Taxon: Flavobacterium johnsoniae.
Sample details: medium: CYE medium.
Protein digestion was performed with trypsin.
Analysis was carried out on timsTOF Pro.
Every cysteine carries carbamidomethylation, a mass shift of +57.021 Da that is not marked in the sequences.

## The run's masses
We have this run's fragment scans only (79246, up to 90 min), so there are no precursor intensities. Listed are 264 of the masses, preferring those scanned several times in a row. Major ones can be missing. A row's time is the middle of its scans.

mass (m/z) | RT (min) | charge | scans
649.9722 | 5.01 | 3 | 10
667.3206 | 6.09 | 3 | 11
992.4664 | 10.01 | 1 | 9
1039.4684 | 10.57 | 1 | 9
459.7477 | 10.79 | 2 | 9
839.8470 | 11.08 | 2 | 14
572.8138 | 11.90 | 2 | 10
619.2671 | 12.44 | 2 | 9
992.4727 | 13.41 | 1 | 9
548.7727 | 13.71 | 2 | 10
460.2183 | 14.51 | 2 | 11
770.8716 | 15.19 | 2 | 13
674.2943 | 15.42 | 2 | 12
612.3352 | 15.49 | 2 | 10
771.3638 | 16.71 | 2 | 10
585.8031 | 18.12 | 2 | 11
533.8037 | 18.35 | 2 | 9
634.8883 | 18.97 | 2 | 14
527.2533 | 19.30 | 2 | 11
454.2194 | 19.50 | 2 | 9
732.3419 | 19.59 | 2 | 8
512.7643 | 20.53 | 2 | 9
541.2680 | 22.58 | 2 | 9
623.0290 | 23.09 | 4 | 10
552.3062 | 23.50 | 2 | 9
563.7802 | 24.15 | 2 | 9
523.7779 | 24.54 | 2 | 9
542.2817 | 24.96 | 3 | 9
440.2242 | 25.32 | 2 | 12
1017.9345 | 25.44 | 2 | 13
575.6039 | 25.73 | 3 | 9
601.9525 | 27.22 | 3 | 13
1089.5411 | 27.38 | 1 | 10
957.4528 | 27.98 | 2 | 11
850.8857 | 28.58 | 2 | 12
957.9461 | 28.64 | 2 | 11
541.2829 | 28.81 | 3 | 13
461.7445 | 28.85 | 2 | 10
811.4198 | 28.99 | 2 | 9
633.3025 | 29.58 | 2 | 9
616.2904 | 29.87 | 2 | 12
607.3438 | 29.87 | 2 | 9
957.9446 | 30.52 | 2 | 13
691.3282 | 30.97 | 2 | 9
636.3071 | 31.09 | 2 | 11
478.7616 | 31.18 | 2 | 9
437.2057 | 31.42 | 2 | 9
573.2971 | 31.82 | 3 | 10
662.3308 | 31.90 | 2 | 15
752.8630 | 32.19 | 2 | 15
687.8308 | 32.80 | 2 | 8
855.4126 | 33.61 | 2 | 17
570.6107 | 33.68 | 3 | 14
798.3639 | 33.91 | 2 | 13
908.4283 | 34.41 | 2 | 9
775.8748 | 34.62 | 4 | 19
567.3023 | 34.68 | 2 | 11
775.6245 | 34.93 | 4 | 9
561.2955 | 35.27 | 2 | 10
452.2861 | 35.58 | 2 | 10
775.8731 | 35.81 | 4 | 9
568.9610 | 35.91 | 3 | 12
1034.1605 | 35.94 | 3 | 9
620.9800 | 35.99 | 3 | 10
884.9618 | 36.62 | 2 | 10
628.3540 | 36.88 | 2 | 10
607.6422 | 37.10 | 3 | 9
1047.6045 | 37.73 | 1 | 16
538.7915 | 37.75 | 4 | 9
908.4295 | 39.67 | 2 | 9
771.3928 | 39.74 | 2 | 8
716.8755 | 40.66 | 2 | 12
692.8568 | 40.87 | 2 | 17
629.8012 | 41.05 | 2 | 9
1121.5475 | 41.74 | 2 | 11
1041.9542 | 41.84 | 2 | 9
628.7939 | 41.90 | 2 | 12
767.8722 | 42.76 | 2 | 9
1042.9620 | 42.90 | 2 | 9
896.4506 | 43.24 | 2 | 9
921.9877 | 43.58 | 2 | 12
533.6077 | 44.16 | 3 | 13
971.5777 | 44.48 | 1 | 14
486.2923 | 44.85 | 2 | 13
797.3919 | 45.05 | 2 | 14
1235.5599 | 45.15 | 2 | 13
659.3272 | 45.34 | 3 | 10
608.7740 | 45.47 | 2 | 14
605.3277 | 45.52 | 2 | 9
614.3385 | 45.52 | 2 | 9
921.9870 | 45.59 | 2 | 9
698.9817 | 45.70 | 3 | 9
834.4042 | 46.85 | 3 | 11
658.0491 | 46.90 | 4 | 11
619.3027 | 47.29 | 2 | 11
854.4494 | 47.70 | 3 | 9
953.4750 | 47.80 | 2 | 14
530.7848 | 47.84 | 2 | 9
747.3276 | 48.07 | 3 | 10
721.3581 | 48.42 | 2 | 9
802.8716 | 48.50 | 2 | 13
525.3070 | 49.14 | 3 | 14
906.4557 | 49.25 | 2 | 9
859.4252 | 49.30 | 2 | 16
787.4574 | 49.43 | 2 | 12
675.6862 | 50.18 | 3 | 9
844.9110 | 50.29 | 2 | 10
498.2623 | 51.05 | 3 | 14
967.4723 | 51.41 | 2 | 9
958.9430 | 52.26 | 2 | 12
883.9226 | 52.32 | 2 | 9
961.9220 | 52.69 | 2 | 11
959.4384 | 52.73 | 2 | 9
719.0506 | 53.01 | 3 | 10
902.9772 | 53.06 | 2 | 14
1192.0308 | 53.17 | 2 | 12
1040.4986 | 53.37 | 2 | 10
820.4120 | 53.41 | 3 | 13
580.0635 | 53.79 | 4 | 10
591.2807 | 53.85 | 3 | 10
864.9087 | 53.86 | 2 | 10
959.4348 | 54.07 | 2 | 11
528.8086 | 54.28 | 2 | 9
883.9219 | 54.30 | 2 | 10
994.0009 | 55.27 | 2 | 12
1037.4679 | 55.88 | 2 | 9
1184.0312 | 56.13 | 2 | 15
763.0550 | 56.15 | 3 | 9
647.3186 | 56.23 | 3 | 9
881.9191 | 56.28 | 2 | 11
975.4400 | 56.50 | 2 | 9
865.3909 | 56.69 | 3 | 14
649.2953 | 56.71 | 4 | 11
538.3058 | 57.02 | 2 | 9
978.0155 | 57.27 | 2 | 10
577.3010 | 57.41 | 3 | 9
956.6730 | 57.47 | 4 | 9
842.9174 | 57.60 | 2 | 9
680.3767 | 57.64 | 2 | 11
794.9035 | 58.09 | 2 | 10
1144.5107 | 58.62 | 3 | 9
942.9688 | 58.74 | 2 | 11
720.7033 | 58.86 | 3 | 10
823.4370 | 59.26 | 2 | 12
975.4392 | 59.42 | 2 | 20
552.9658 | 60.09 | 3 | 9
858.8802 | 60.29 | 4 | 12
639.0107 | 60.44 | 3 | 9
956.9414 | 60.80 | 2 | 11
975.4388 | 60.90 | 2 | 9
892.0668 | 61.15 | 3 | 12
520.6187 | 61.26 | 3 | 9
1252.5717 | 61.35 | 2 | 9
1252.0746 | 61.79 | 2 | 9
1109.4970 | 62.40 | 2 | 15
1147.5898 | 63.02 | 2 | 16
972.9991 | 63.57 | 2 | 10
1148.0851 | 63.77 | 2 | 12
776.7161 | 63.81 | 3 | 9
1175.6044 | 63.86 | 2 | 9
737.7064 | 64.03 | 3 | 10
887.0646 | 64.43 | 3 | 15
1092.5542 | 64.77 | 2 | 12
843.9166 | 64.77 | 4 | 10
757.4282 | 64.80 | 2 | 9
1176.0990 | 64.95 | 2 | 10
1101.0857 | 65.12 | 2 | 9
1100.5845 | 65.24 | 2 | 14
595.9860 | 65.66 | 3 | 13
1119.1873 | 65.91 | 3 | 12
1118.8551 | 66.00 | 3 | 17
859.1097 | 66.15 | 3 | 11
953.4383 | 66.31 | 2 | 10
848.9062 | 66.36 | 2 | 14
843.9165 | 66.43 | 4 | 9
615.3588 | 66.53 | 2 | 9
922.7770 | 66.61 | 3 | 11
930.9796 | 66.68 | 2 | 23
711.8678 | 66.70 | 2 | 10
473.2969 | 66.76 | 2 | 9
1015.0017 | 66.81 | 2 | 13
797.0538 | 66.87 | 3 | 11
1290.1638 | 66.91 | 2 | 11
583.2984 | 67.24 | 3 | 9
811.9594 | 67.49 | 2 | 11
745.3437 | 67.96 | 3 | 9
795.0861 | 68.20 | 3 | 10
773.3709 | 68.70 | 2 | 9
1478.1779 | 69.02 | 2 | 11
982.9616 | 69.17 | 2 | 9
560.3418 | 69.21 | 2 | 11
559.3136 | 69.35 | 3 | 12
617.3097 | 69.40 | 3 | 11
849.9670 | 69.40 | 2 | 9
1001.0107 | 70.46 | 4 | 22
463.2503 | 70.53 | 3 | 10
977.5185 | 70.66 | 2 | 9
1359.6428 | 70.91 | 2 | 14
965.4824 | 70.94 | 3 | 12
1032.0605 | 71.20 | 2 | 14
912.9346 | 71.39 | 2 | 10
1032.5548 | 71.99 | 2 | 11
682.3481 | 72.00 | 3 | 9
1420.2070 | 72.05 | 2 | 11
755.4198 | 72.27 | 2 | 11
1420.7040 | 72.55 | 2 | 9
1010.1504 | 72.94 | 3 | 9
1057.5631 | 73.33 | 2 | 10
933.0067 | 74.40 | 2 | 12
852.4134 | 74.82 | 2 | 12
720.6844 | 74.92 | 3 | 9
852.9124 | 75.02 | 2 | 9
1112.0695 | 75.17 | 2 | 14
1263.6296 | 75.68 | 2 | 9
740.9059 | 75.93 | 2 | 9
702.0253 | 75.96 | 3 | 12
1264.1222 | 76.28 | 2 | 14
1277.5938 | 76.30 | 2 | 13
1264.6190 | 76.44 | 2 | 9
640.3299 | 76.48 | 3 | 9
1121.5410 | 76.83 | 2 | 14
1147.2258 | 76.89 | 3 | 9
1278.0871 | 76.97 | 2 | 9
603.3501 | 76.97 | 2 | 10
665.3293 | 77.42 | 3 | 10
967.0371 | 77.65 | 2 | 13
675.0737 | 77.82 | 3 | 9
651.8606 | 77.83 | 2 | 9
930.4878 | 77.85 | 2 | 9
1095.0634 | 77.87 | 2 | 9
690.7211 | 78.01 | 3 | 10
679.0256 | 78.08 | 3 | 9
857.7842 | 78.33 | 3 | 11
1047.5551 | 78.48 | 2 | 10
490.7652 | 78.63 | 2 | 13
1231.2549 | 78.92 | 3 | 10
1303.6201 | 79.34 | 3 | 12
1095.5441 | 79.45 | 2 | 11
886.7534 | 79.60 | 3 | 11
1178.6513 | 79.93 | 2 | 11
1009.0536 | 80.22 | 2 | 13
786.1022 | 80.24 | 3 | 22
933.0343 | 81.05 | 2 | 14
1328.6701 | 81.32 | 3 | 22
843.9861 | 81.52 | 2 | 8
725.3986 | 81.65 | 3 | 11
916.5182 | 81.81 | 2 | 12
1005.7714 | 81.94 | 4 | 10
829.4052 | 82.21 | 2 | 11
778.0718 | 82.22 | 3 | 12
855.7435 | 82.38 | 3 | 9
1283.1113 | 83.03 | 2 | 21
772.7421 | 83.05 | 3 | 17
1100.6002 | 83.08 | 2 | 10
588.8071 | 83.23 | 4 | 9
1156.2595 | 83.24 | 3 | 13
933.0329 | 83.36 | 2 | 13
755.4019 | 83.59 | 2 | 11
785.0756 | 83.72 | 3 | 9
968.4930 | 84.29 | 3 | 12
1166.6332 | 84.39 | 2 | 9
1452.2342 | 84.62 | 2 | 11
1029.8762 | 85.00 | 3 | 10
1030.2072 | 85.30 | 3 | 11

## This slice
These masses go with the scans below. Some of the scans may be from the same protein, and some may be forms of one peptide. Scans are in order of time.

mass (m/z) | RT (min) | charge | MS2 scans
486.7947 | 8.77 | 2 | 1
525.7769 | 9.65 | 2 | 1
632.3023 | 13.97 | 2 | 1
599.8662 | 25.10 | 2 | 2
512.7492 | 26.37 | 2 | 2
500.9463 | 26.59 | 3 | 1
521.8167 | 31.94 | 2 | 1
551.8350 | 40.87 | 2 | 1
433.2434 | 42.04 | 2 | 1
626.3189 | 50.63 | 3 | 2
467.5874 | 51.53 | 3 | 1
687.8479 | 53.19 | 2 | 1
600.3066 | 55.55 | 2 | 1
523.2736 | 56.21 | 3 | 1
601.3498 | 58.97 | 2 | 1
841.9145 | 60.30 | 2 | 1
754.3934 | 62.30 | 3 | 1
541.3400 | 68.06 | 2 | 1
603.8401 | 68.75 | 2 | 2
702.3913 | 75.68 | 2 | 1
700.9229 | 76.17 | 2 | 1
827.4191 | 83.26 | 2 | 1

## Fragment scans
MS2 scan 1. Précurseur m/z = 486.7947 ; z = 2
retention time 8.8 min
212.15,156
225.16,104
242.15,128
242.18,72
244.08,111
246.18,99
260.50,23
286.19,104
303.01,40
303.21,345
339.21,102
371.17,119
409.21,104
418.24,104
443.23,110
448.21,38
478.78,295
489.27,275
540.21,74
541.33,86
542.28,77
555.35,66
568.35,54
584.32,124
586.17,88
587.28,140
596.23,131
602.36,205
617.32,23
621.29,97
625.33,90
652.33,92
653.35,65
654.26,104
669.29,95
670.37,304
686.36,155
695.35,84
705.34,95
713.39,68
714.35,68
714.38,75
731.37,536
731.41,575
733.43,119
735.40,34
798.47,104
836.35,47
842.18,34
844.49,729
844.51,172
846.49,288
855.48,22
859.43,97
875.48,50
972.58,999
Assigned peaks:
* 225.16 = b2-NH3+
* 242.18 = b2+
* 286.19 = y2-NH3+
* 303.21 = y2+
* 418.24 = y3+
* 489.27 = y4+
* 555.35 = b5+
* 602.36 = y5+
* 653.35 = b6-NH3+
* 670.37 = b6+
* 713.39 = y6-H2O+
* 714.38 = y6-NH3+
* 731.41 = y6+
* 798.47 = b7+
* 844.49 = y7+
* 972.58 = precursor+
Sequence: KIEIADKR
Probability correct: 99%
Next best: -

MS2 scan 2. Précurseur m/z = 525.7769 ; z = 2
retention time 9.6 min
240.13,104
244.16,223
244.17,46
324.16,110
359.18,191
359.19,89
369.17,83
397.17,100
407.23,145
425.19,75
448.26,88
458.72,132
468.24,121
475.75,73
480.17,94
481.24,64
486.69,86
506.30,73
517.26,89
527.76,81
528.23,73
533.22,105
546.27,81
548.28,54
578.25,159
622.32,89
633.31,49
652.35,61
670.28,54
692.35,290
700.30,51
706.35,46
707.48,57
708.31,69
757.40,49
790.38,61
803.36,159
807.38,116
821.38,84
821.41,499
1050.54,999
Assigned peaks:
* 244.16 = y2+
* 359.19 = b3+
* 407.23 = y3+
* 506.30 = y4+
* 517.26 = precursor-NH3++
* 528.23 = b5-NH3+
* 692.35 = y6+
* 807.38 = b7+
* 821.41 = y7+
* 1050.54 = precursor+
Sequence: TKEADVYPK
Probability correct: 99%
Next best: -

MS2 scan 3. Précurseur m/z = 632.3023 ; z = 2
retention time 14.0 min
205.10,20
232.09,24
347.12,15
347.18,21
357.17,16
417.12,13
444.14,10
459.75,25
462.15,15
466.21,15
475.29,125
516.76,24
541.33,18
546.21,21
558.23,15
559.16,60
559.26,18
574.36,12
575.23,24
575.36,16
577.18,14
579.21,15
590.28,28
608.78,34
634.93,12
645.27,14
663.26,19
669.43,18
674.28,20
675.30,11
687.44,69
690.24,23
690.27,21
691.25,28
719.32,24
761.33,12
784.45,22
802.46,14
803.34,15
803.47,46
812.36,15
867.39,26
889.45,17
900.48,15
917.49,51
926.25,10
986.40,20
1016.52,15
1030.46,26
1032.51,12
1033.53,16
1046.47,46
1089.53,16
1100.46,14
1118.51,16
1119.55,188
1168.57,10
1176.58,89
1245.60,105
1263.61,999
Assigned peaks:
* 232.09 = b3+
* 347.12 = b4+
* 444.14 = b5-H2O+
* 462.15 = b5+
* 475.29 = y4+
* 516.76 = y9++
* 559.16 = b6-H2O+
* 559.26 = b11++
* 574.36 = y5+
* 577.18 = b6+
* 669.43 = y6-H2O+
* 687.44 = y6+
* 690.27 = b7+
* 784.45 = y7-H2O+
* 802.46 = y7+
* 900.48 = y8-NH3+
* 917.49 = y8+
* 1032.51 = y9+
* 1046.47 = b10+
* 1100.46 = b11-NH3+
* 1119.55 = y10+
* 1176.58 = y11+
* 1263.61 = precursor+
Sequence: SGSDDDLVKEAK
Probability correct: 90%
Next best: -

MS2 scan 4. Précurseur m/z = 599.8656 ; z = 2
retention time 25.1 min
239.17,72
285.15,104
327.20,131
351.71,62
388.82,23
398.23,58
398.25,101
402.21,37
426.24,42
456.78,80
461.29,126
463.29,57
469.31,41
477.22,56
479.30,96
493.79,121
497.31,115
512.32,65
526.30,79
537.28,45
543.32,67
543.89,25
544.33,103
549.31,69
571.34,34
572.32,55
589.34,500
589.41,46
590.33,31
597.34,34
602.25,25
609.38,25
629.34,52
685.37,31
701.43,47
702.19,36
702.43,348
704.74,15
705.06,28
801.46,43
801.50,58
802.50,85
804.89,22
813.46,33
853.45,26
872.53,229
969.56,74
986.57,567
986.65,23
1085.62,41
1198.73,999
Assigned peaks:
* 327.20 = b3+
* 351.71 = y6++
* 398.25 = b4+
* 461.29 = y4+
* 469.31 = a5+
* 479.30 = b5-H2O+
* 493.79 = y9++
* 497.31 = b5+
* 543.32 = y10++
* 572.32 = y5-NH3+
* 589.34 = y5+
* 702.43 = y6+
* 801.50 = y7+
* 872.53 = y8+
* 969.56 = y9-NH3+
* 986.57 = y9+
* 1085.62 = y10+
* 1198.73 = precursor+
Sequence: LVNAVIQASKR
Probability correct: 99%
Next best: -

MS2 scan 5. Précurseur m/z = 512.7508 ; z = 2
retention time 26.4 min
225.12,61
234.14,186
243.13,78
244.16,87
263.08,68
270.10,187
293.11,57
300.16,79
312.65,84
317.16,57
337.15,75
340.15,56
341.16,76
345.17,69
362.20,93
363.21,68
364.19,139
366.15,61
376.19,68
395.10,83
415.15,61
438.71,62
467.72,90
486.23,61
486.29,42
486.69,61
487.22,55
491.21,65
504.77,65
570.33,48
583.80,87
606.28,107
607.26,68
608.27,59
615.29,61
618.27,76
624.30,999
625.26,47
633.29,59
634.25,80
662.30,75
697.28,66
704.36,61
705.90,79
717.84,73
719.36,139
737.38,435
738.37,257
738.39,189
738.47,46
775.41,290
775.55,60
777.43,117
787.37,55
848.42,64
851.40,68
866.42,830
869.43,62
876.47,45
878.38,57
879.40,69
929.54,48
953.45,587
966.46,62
Assigned peaks:
* 234.14 = y2+
* 243.13 = EL internal
* 270.10 = b3-H2O+
* 362.20 = y3+
* 376.19 = LDF internal
* 606.28 = y5-H2O+
* 624.30 = y5+
* 719.36 = y6-H2O+
* 737.38 = y6+
* 848.42 = y7-H2O+
* 866.42 = y7+
* 878.38 = b8+
* 953.45 = y8+
Sequence: ASELDFQSK
Probability correct: 99%
Next best: -

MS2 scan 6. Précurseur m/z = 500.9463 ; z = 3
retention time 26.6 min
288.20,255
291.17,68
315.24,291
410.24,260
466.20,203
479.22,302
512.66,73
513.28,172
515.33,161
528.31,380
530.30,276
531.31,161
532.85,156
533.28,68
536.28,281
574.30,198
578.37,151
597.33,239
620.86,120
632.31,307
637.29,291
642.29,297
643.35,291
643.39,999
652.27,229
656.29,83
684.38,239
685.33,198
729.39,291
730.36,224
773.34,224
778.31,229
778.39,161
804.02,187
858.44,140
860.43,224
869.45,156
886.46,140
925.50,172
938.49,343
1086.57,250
Assigned peaks:
* 288.20 = y2+
* 410.24 = b4-NH3+
* 513.28 = y4-NH3+
* 528.31 = b5+
* 530.30 = y4+
* 597.33 = b6-H2O+
* 643.39 = y5+
* 729.39 = b7+
* 858.44 = b8+
* 869.45 = y7-NH3+
* 886.46 = y7+
Sequence: KLANTSNELNQIR
Probability correct: 90%
Next best: -

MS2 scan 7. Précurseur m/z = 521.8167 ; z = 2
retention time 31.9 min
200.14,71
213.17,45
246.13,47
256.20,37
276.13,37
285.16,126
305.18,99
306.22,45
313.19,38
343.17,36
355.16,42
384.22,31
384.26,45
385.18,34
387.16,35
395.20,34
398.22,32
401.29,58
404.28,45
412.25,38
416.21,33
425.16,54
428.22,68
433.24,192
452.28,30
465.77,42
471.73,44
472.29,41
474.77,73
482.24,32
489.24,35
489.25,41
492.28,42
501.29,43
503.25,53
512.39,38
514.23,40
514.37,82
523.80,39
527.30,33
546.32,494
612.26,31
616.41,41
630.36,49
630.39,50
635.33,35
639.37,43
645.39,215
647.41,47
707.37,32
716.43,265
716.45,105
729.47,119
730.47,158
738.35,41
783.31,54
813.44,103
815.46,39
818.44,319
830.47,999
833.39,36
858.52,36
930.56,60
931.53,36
Against scan 4, the neutral mass is about 156.10 Da lighter. Moved by the same mass: scan 4's y4+ to 305.18 (y3+ here), y5+ to 433.24 (y4+ here), y6+ to 546.32 (y5+ here), y7+ to 645.39 (y6+ here), y8+ to 716.43 (y7+ here).
Assigned peaks:
* 285.16 = VNA internal
* 305.18 = y3+
* 313.19 = IQA internal
* 384.22 = VNAV internal
* 412.25 = AVIQ internal
* 416.21 = y4-NH3+
* 433.24 = y4+
* 546.32 = y5+
* 645.39 = y6+
* 716.43 = y7+
* 813.44 = y8-NH3+
* 830.47 = y8+
Sequence: LVNAVIQASK
Probability correct: 99%
Next best: -

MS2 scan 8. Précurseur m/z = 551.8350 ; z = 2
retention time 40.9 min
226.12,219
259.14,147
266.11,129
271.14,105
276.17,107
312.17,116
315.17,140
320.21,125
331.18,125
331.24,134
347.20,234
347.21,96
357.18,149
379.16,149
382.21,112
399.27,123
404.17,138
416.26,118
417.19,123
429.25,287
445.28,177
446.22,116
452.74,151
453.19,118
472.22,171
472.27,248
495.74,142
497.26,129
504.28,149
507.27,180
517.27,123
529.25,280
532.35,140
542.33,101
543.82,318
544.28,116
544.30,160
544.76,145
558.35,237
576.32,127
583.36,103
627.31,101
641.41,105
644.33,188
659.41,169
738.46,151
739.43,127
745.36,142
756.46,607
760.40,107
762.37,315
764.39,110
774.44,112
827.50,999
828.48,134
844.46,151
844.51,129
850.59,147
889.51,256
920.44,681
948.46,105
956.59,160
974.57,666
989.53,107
Assigned peaks:
* 259.14 = b2-NH3+
* 276.17 = b2+
* 331.24 = y3+
* 347.21 = b3+
* 445.28 = y4+
* 558.35 = y5+
* 641.41 = y6-H2O+
* 659.41 = y6+
* 738.46 = y7-H2O+
* 739.43 = y7-NH3+
* 756.46 = y7+
* 827.50 = y8+
* 974.57 = y9+
Sequence: KFAPTINALK
Probability correct: 99%
Next best: -

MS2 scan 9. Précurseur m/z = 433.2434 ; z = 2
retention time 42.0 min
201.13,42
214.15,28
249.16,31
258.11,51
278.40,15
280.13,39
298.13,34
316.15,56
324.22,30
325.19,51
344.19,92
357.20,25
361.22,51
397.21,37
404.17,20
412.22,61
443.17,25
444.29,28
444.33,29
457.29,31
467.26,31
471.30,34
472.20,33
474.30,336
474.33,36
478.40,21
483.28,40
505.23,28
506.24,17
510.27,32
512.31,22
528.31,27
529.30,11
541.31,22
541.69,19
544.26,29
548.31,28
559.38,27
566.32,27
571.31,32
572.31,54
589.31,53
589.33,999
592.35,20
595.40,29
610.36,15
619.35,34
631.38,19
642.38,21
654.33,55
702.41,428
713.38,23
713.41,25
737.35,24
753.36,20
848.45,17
Assigned peaks:
* 249.16 = a2+
* 316.15 = DIS internal
* 361.22 = y3+
* 474.30 = y4+
* 571.31 = y5-H2O+
* 572.31 = y5-NH3+
* 589.33 = y5+
* 702.41 = y6+
Sequence: YIDISVR
Probability correct: 98%
Next best: -

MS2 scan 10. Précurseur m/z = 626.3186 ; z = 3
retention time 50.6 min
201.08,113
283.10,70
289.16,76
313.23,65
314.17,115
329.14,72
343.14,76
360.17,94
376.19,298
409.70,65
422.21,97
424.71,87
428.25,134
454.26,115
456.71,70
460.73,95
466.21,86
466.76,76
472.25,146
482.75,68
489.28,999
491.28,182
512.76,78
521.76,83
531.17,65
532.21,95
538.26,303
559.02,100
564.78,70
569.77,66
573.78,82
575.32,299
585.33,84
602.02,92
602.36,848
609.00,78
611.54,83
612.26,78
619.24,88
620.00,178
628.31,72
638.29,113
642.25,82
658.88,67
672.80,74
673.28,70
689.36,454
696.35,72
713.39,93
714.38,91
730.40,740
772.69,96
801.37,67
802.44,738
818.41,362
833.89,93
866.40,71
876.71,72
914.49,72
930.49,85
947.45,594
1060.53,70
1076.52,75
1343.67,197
Assigned peaks:
* 289.16 = y2+
* 313.23 = b3+
* 314.17 = AEI internal
* 329.14 = EQA internal
* 376.19 = y3+
* 409.70 = b7++
* 428.25 = b4+
* 472.25 = y4-NH3+
* 489.28 = y4+
* 521.76 = y9-NH3++
* 538.26 = b9++
* 564.78 = b10-H2O++
* 573.78 = b10++
* 575.32 = b5+
* 585.33 = y5-NH3+
* 602.36 = y5+
* 638.29 = b11++
* 689.36 = b6+
* 713.39 = y6-H2O+
* 714.38 = y6-NH3+
* 801.37 = b7-NH3+
* 802.44 = y7+
* 818.41 = b7+
* 866.40 = y15-NH3++
* 930.49 = y8+
* 947.45 = b8+
Sequence: KIADFNEEQAEIISNR
Probability correct: 99%
Next best: -

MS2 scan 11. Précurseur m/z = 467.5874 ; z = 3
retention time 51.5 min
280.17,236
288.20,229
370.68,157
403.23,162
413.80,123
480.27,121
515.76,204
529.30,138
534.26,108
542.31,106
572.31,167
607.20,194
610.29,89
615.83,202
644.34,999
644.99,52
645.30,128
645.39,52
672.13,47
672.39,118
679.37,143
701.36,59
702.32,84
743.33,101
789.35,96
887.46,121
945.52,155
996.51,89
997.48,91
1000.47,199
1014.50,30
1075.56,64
Assigned peaks:
* 280.17 = y4++
* 288.20 = y2+
* 403.23 = y3+
* 515.76 = y8++
* 542.31 = y4-NH3+
* 572.31 = y9++
* 615.83 = y10++
* 644.34 = y11++
Sequence: LGSIQDLDRDIR
Probability correct: 99%
Next best: -

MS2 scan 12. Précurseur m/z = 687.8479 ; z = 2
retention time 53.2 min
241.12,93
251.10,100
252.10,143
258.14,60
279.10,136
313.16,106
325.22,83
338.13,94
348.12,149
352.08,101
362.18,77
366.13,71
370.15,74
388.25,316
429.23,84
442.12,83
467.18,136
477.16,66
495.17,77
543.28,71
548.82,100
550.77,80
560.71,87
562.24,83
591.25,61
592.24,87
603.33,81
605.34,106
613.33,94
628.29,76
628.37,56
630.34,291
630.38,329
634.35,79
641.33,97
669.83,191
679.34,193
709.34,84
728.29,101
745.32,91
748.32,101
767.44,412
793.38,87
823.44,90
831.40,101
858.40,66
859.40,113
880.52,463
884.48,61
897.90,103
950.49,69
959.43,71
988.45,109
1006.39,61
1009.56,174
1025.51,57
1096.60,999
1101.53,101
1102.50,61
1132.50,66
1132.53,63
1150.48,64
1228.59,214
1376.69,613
Assigned peaks:
* 251.10 = a2+
* 258.14 = y2-NH3+
* 279.10 = b2+
* 338.13 = a3+
* 348.12 = b3-H2O+
* 366.13 = b3+
* 388.25 = y3+
* 467.18 = a4+
* 477.16 = b4-H2O+
* 495.17 = b4+
* 550.77 = b9++
* 630.34 = y10++
* 630.38 = y5+
* 679.34 = precursor-NH3++
* 745.32 = b6+
* 767.44 = y6+
* 858.40 = b7+
* 880.52 = y7+
* 1009.56 = y8+
* 1096.60 = y9+
* 1228.59 = b10+
Sequence: DYSELHLELQK
Probability correct: 99%
Next best: -

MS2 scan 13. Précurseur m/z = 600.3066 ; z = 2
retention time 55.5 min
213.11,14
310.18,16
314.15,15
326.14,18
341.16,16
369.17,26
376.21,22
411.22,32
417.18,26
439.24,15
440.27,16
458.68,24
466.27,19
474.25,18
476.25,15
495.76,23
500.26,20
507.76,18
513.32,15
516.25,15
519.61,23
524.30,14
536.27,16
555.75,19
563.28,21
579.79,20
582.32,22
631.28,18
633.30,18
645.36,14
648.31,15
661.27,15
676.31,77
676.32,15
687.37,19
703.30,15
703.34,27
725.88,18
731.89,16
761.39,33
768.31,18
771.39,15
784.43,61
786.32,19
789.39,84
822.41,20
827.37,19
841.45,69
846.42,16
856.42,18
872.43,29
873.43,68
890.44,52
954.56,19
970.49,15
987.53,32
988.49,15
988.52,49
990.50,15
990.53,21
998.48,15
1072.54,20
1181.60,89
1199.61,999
Assigned peaks:
* 310.18 = y2+
* 341.16 = b3-H2O+
* 411.22 = y3+
* 524.30 = y4+
* 536.27 = y9++
* 648.31 = a6+
* 676.31 = b6+
* 687.37 = y5+
* 771.39 = b7-H2O+
* 784.43 = y6+
* 789.39 = b7+
* 841.45 = y7+
* 872.43 = b8-H2O+
* 873.43 = b8-NH3+
* 890.44 = b8+
* 970.49 = y8-H2O+
* 988.52 = y8+
* 1199.61 = precursor+
Sequence: QT(-18.01)FGPYLTYK
Probability correct: 85%
Next best: -

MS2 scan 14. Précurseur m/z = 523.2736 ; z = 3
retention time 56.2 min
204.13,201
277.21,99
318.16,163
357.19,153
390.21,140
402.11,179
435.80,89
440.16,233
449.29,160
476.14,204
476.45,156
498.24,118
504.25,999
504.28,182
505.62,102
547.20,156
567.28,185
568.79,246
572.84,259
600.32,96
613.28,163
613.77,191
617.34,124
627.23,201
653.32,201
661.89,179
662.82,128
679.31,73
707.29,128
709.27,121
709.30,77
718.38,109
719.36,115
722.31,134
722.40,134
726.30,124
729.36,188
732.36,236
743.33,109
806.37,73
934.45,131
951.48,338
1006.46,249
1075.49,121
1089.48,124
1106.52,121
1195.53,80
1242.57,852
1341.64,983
Assigned peaks:
* 204.13 = y2+
* 390.21 = y3+
* 449.29 = IVHV internal
* 504.25 = y5+
* 600.32 = y6-NH3+
* 613.28 = y11-NH3++
* 613.77 = y11-NH3++ isotope
* 617.34 = y6+
* 662.82 = y12-NH3++
* 719.36 = y13-NH3++
* 722.40 = b6+
* 732.36 = y7+
* 934.45 = b8-NH3+
* 951.48 = b8+
* 1242.57 = y11+
* 1341.64 = y12+
Sequence: IIVHVCNDIGGWGK
Probability correct: 99%
Next best: -

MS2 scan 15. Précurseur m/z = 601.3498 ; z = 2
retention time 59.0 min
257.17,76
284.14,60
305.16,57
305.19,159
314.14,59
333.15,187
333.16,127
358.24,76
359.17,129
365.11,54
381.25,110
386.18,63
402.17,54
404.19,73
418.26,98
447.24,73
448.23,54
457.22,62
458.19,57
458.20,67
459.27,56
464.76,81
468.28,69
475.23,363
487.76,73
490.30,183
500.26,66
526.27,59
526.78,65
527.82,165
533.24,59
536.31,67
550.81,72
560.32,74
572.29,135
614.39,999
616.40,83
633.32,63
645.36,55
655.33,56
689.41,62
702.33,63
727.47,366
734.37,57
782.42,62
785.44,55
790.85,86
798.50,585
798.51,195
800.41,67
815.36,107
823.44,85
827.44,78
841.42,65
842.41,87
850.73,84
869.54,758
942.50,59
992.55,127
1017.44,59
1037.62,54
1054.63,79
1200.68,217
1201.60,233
Assigned peaks:
* 457.22 = b5-H2O+
* 458.20 = b5-NH3+
* 468.28 = LEKP internal
* 475.23 = b5+
* 614.39 = y5+
* 727.47 = y6+
Sequence: VFGNGLLEKPK
Probability correct: 55%
Next best: FVGNGLLEKPK, probability 5%
The order of two neighbouring residues is in doubt.

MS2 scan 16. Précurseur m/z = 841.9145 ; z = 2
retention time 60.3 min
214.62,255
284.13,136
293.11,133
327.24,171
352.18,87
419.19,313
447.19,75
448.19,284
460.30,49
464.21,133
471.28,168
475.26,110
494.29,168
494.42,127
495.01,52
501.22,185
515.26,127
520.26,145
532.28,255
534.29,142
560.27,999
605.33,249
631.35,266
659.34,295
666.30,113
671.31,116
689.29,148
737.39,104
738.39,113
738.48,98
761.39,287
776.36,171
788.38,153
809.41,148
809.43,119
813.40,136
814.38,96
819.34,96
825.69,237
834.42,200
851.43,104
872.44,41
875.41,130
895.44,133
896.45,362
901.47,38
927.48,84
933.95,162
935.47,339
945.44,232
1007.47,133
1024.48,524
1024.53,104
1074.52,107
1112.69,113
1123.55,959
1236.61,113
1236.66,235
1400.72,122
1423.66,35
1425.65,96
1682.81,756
Assigned peaks:
* 284.13 = b3+
* 447.19 = b4+
* 494.29 = y4+
* 532.28 = a5+
* 560.27 = b5+
* 605.33 = y5-H2O+
* 631.35 = a6+
* 659.34 = b6+
* 737.39 = y6+
* 788.38 = b7+
* 813.40 = y14++
* 875.41 = b8+
* 895.44 = y8+
* 1007.47 = y9-NH3+
* 1024.48 = y9+
* 1123.55 = y10+
* 1236.66 = y11+
* 1423.66 = b13+
* 1682.81 = precursor+
Sequence: GPEYIVESANEAYLK
Probability correct: 99%
Next best: -

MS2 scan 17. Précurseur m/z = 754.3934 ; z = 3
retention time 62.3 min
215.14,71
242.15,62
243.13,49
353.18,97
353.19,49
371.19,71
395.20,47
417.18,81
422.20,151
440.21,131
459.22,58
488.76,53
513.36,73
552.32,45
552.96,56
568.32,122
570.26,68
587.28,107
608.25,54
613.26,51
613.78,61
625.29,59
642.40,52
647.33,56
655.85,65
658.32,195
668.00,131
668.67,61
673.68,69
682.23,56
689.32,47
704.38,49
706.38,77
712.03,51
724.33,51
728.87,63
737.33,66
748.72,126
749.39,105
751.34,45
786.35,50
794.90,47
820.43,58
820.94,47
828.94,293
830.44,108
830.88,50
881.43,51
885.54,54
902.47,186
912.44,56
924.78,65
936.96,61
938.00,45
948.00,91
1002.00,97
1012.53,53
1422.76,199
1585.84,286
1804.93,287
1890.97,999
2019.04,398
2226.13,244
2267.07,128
Assigned peaks:
* 242.15 = LQ internal
* 353.18 = b3-H2O+
* 371.19 = b3+
* 440.21 = b4-H2O+
* 513.36 = y4+
* 568.32 = y9++
* 587.28 = b5-H2O+
* 642.40 = y5+
* 658.32 = b6-H2O+
* 673.68 = y17+++
* 748.72 = precursor-NH3+++
* 820.43 = y14-NH3++
* 828.94 = y14++
* 902.47 = y15++
* 1422.76 = y12+
* 1585.84 = y13+
* 1890.97 = y16+
* 2019.04 = y17+
Sequence: ELQSFAYISSHDLQEPLRK
Probability correct: 99%
Next best: -

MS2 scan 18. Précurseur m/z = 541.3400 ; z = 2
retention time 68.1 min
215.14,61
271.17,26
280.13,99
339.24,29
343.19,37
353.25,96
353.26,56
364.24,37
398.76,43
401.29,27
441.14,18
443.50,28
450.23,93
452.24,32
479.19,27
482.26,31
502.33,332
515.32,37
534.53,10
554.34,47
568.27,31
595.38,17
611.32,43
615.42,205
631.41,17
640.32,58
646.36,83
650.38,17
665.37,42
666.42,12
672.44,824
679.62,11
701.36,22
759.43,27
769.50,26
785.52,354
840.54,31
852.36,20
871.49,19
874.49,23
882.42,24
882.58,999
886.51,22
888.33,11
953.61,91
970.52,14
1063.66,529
Assigned peaks:
* 215.14 = IT internal
* 271.17 = y2-NH3+
* 280.13 = b3-NH3+
* 401.29 = y3+
* 450.23 = b5-NH3+
* 502.33 = y4+
* 595.38 = PLGITI internal
* 615.42 = y5+
* 672.44 = y6+
* 785.52 = y7+
* 882.58 = y8+
* 953.61 = y9+
Sequence: QAPLGITILR
Probability correct: 99%
Next best: -

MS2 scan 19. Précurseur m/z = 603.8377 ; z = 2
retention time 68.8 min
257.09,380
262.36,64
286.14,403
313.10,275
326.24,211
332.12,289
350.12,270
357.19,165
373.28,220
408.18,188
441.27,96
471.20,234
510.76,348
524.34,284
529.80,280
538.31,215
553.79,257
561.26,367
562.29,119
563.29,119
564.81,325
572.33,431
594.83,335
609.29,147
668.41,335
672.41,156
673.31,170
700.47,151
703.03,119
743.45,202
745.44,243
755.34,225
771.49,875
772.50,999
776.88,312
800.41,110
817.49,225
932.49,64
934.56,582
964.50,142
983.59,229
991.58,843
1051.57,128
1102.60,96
Assigned peaks:
* 286.14 = AVD internal
* 373.28 = y3+
* 441.27 = VDIL internal
* 538.31 = y10-NH3++
* 594.83 = precursor-H2O++
* 771.49 = y7+
* 934.56 = y8+
* 991.58 = y9+
Sequence: NTGYAVDILLK
Probability correct: 99%
Next best: -

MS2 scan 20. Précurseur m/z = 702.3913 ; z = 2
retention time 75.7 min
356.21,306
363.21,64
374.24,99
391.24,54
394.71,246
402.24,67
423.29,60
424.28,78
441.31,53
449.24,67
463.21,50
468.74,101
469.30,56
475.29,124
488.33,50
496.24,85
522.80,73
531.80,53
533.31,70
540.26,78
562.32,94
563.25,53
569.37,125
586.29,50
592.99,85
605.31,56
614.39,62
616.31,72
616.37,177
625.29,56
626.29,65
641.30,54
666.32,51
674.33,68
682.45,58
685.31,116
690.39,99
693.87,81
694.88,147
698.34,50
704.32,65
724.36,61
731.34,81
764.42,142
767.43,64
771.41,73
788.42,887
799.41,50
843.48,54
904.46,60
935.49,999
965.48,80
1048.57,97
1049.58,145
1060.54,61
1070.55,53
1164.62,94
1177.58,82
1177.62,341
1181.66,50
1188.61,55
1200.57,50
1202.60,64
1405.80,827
Assigned peaks:
* 356.21 = b3+
* 394.71 = y7++
* 441.31 = a4+
* 449.24 = y4+
* 469.30 = b4+
* 562.32 = y5+
* 616.37 = b5+
* 674.33 = y6-NH3+
* 788.42 = y7+
* 935.49 = y8+
* 1048.57 = y9+
* 1177.62 = y10+
Sequence: LLEIFPELSSQK
Probability correct: 99%
Next best: -

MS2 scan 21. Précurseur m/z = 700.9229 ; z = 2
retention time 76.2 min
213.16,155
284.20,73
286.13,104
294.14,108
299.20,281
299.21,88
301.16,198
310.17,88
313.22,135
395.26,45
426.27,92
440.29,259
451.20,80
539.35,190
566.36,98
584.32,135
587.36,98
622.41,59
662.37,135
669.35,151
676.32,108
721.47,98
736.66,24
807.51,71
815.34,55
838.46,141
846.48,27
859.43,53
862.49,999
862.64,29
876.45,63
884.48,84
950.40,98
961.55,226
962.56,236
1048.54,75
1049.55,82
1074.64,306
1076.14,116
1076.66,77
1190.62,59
Assigned peaks:
* 440.29 = b5+
* 539.35 = b6+
* 662.37 = y6+
* 721.47 = b8-H2O+
* 862.49 = y8+
* 961.55 = y9+
* 962.56 = y9+ isotope
* 1074.64 = y10+
Sequence: VGGILVTVIETTAK
Probability correct: 90%
Next best: -

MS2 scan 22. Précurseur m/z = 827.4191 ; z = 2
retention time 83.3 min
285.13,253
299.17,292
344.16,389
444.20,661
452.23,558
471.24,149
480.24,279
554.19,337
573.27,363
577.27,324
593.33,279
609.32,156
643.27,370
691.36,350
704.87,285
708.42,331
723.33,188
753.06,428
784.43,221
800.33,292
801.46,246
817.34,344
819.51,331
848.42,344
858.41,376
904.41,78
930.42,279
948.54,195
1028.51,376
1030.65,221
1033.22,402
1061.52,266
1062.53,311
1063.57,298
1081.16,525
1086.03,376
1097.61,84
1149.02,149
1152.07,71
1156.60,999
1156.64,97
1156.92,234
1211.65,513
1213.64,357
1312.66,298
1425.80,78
Assigned peaks:
* 444.20 = b4+
* 471.24 = DELL internal
* 480.24 = y4+
* 573.27 = b5-H2O+
* 593.33 = y5+
* 817.34 = b7-H2O+
* 819.51 = y7+
* 930.42 = b8-H2O+
* 948.54 = y8+
* 1061.52 = b9+
* 1062.53 = b9+ isotope
* 1063.57 = y9+
* 1156.60 = b10-H2O+
Sequence: NDLTFDELLLAFDK
Probability correct: 90%
Next best: -

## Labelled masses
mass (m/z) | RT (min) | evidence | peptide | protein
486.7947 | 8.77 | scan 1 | KIEIADKR | histidine kinase (A5FAC0)
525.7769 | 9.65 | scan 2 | TKEADVYPK | RagB/SusD family nutrient uptake outer membrane protein (A0A1J7BNL1)
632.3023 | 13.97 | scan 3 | SGSDDDLVKEAK | DNA-binding response regulator, NarL/FixJ family, contains REC and HTH domains (A0A1M6P7Q0)
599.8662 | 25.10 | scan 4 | LVNAVIQASKR | hemA1
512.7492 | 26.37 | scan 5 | ASELDFQSK | hemA1
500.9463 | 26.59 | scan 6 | KLANTSNELNQIR | Uncharacterized protein (A5FKT6)
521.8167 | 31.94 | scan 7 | LVNAVIQASK | hemA1
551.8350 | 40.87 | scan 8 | KFAPTINALK | hemA1
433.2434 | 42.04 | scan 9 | YIDISVR | Outer membrane protein beta-barrel domain-containing protein (A0A1M6WKS6)
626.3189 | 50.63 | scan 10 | KIADFNEEQAEIISNR | hemA1
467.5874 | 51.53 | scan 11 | LGSIQDLDRDIR | Uncharacterized protein (A5FKT6)
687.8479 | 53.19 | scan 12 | DYSELHLELQK | hemA1
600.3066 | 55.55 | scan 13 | QT(-18.01)FGPYLTYK | Alginate export (A0A1M5ILD4)
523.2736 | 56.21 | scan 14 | IIVHVCNDIGGWGK | O-acetyl-ADP-ribose deacetylase (Regulator of RNase III), contains Macro domain (A0A1M5RZ34)
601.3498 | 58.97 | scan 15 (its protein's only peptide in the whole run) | VFGNGLLEKPK (uncertain) | Xylosidase (A0A1J7BSS1), if the peptide is right (rests on one peptide)
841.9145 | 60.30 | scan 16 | GPEYIVESANEAYLK | histidine kinase (A5FAC0)
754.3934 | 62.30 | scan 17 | ELQSFAYISSHDLQEPLRK | histidine kinase (A5FAC0)
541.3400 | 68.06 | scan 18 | QAPLGITILR | histidine kinase (A5FAC0)
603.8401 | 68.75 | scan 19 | NTGYAVDILLK | D-lactate dehydrogenase (Cytochrome) (A5FI06)
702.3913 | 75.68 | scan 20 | LLEIFPELSSQK | histidine kinase (A5FAC0)
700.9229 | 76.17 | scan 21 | VGGILVTVIETTAK | histidine kinase (A5FAC0)
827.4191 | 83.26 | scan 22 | NDLTFDELLLAFDK | DNA-binding response regulator, NarL/FixJ family, contains REC and HTH domains (A0A1M6P7Q0)

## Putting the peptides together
- Scans 1, 16, 17, 18, 20 and 21: 6 peptides of histidine kinase (Fjoh_4842, A5FAC0). These scans cover residues 146-159, 426-433, 440-464, 736-747 and 1106-1124 of its 1339 residues.
- Scans 3 and 22: 2 peptides of DNA-binding response regulator, NarL/FixJ family, contains REC and HTH domains (SAMN05444388_10916, A0A1M6P7Q0). These scans cover residues 131-144 and 216-227 of its 232 residues.
- Scans 4, 5, 7, 8, 10 and 12: 6 peptides of Glutamyl-tRNA reductase 1 (hemA1, A5FLE3). These scans cover residues 145-155, 237-247, 339-348 and 356-380 of its 416 residues.
- Scans 6 and 11: 2 peptides of Uncharacterized protein (Fjoh_1153, A5FKT6). These scans cover residues 335-347 and 392-403 of its 566 residues.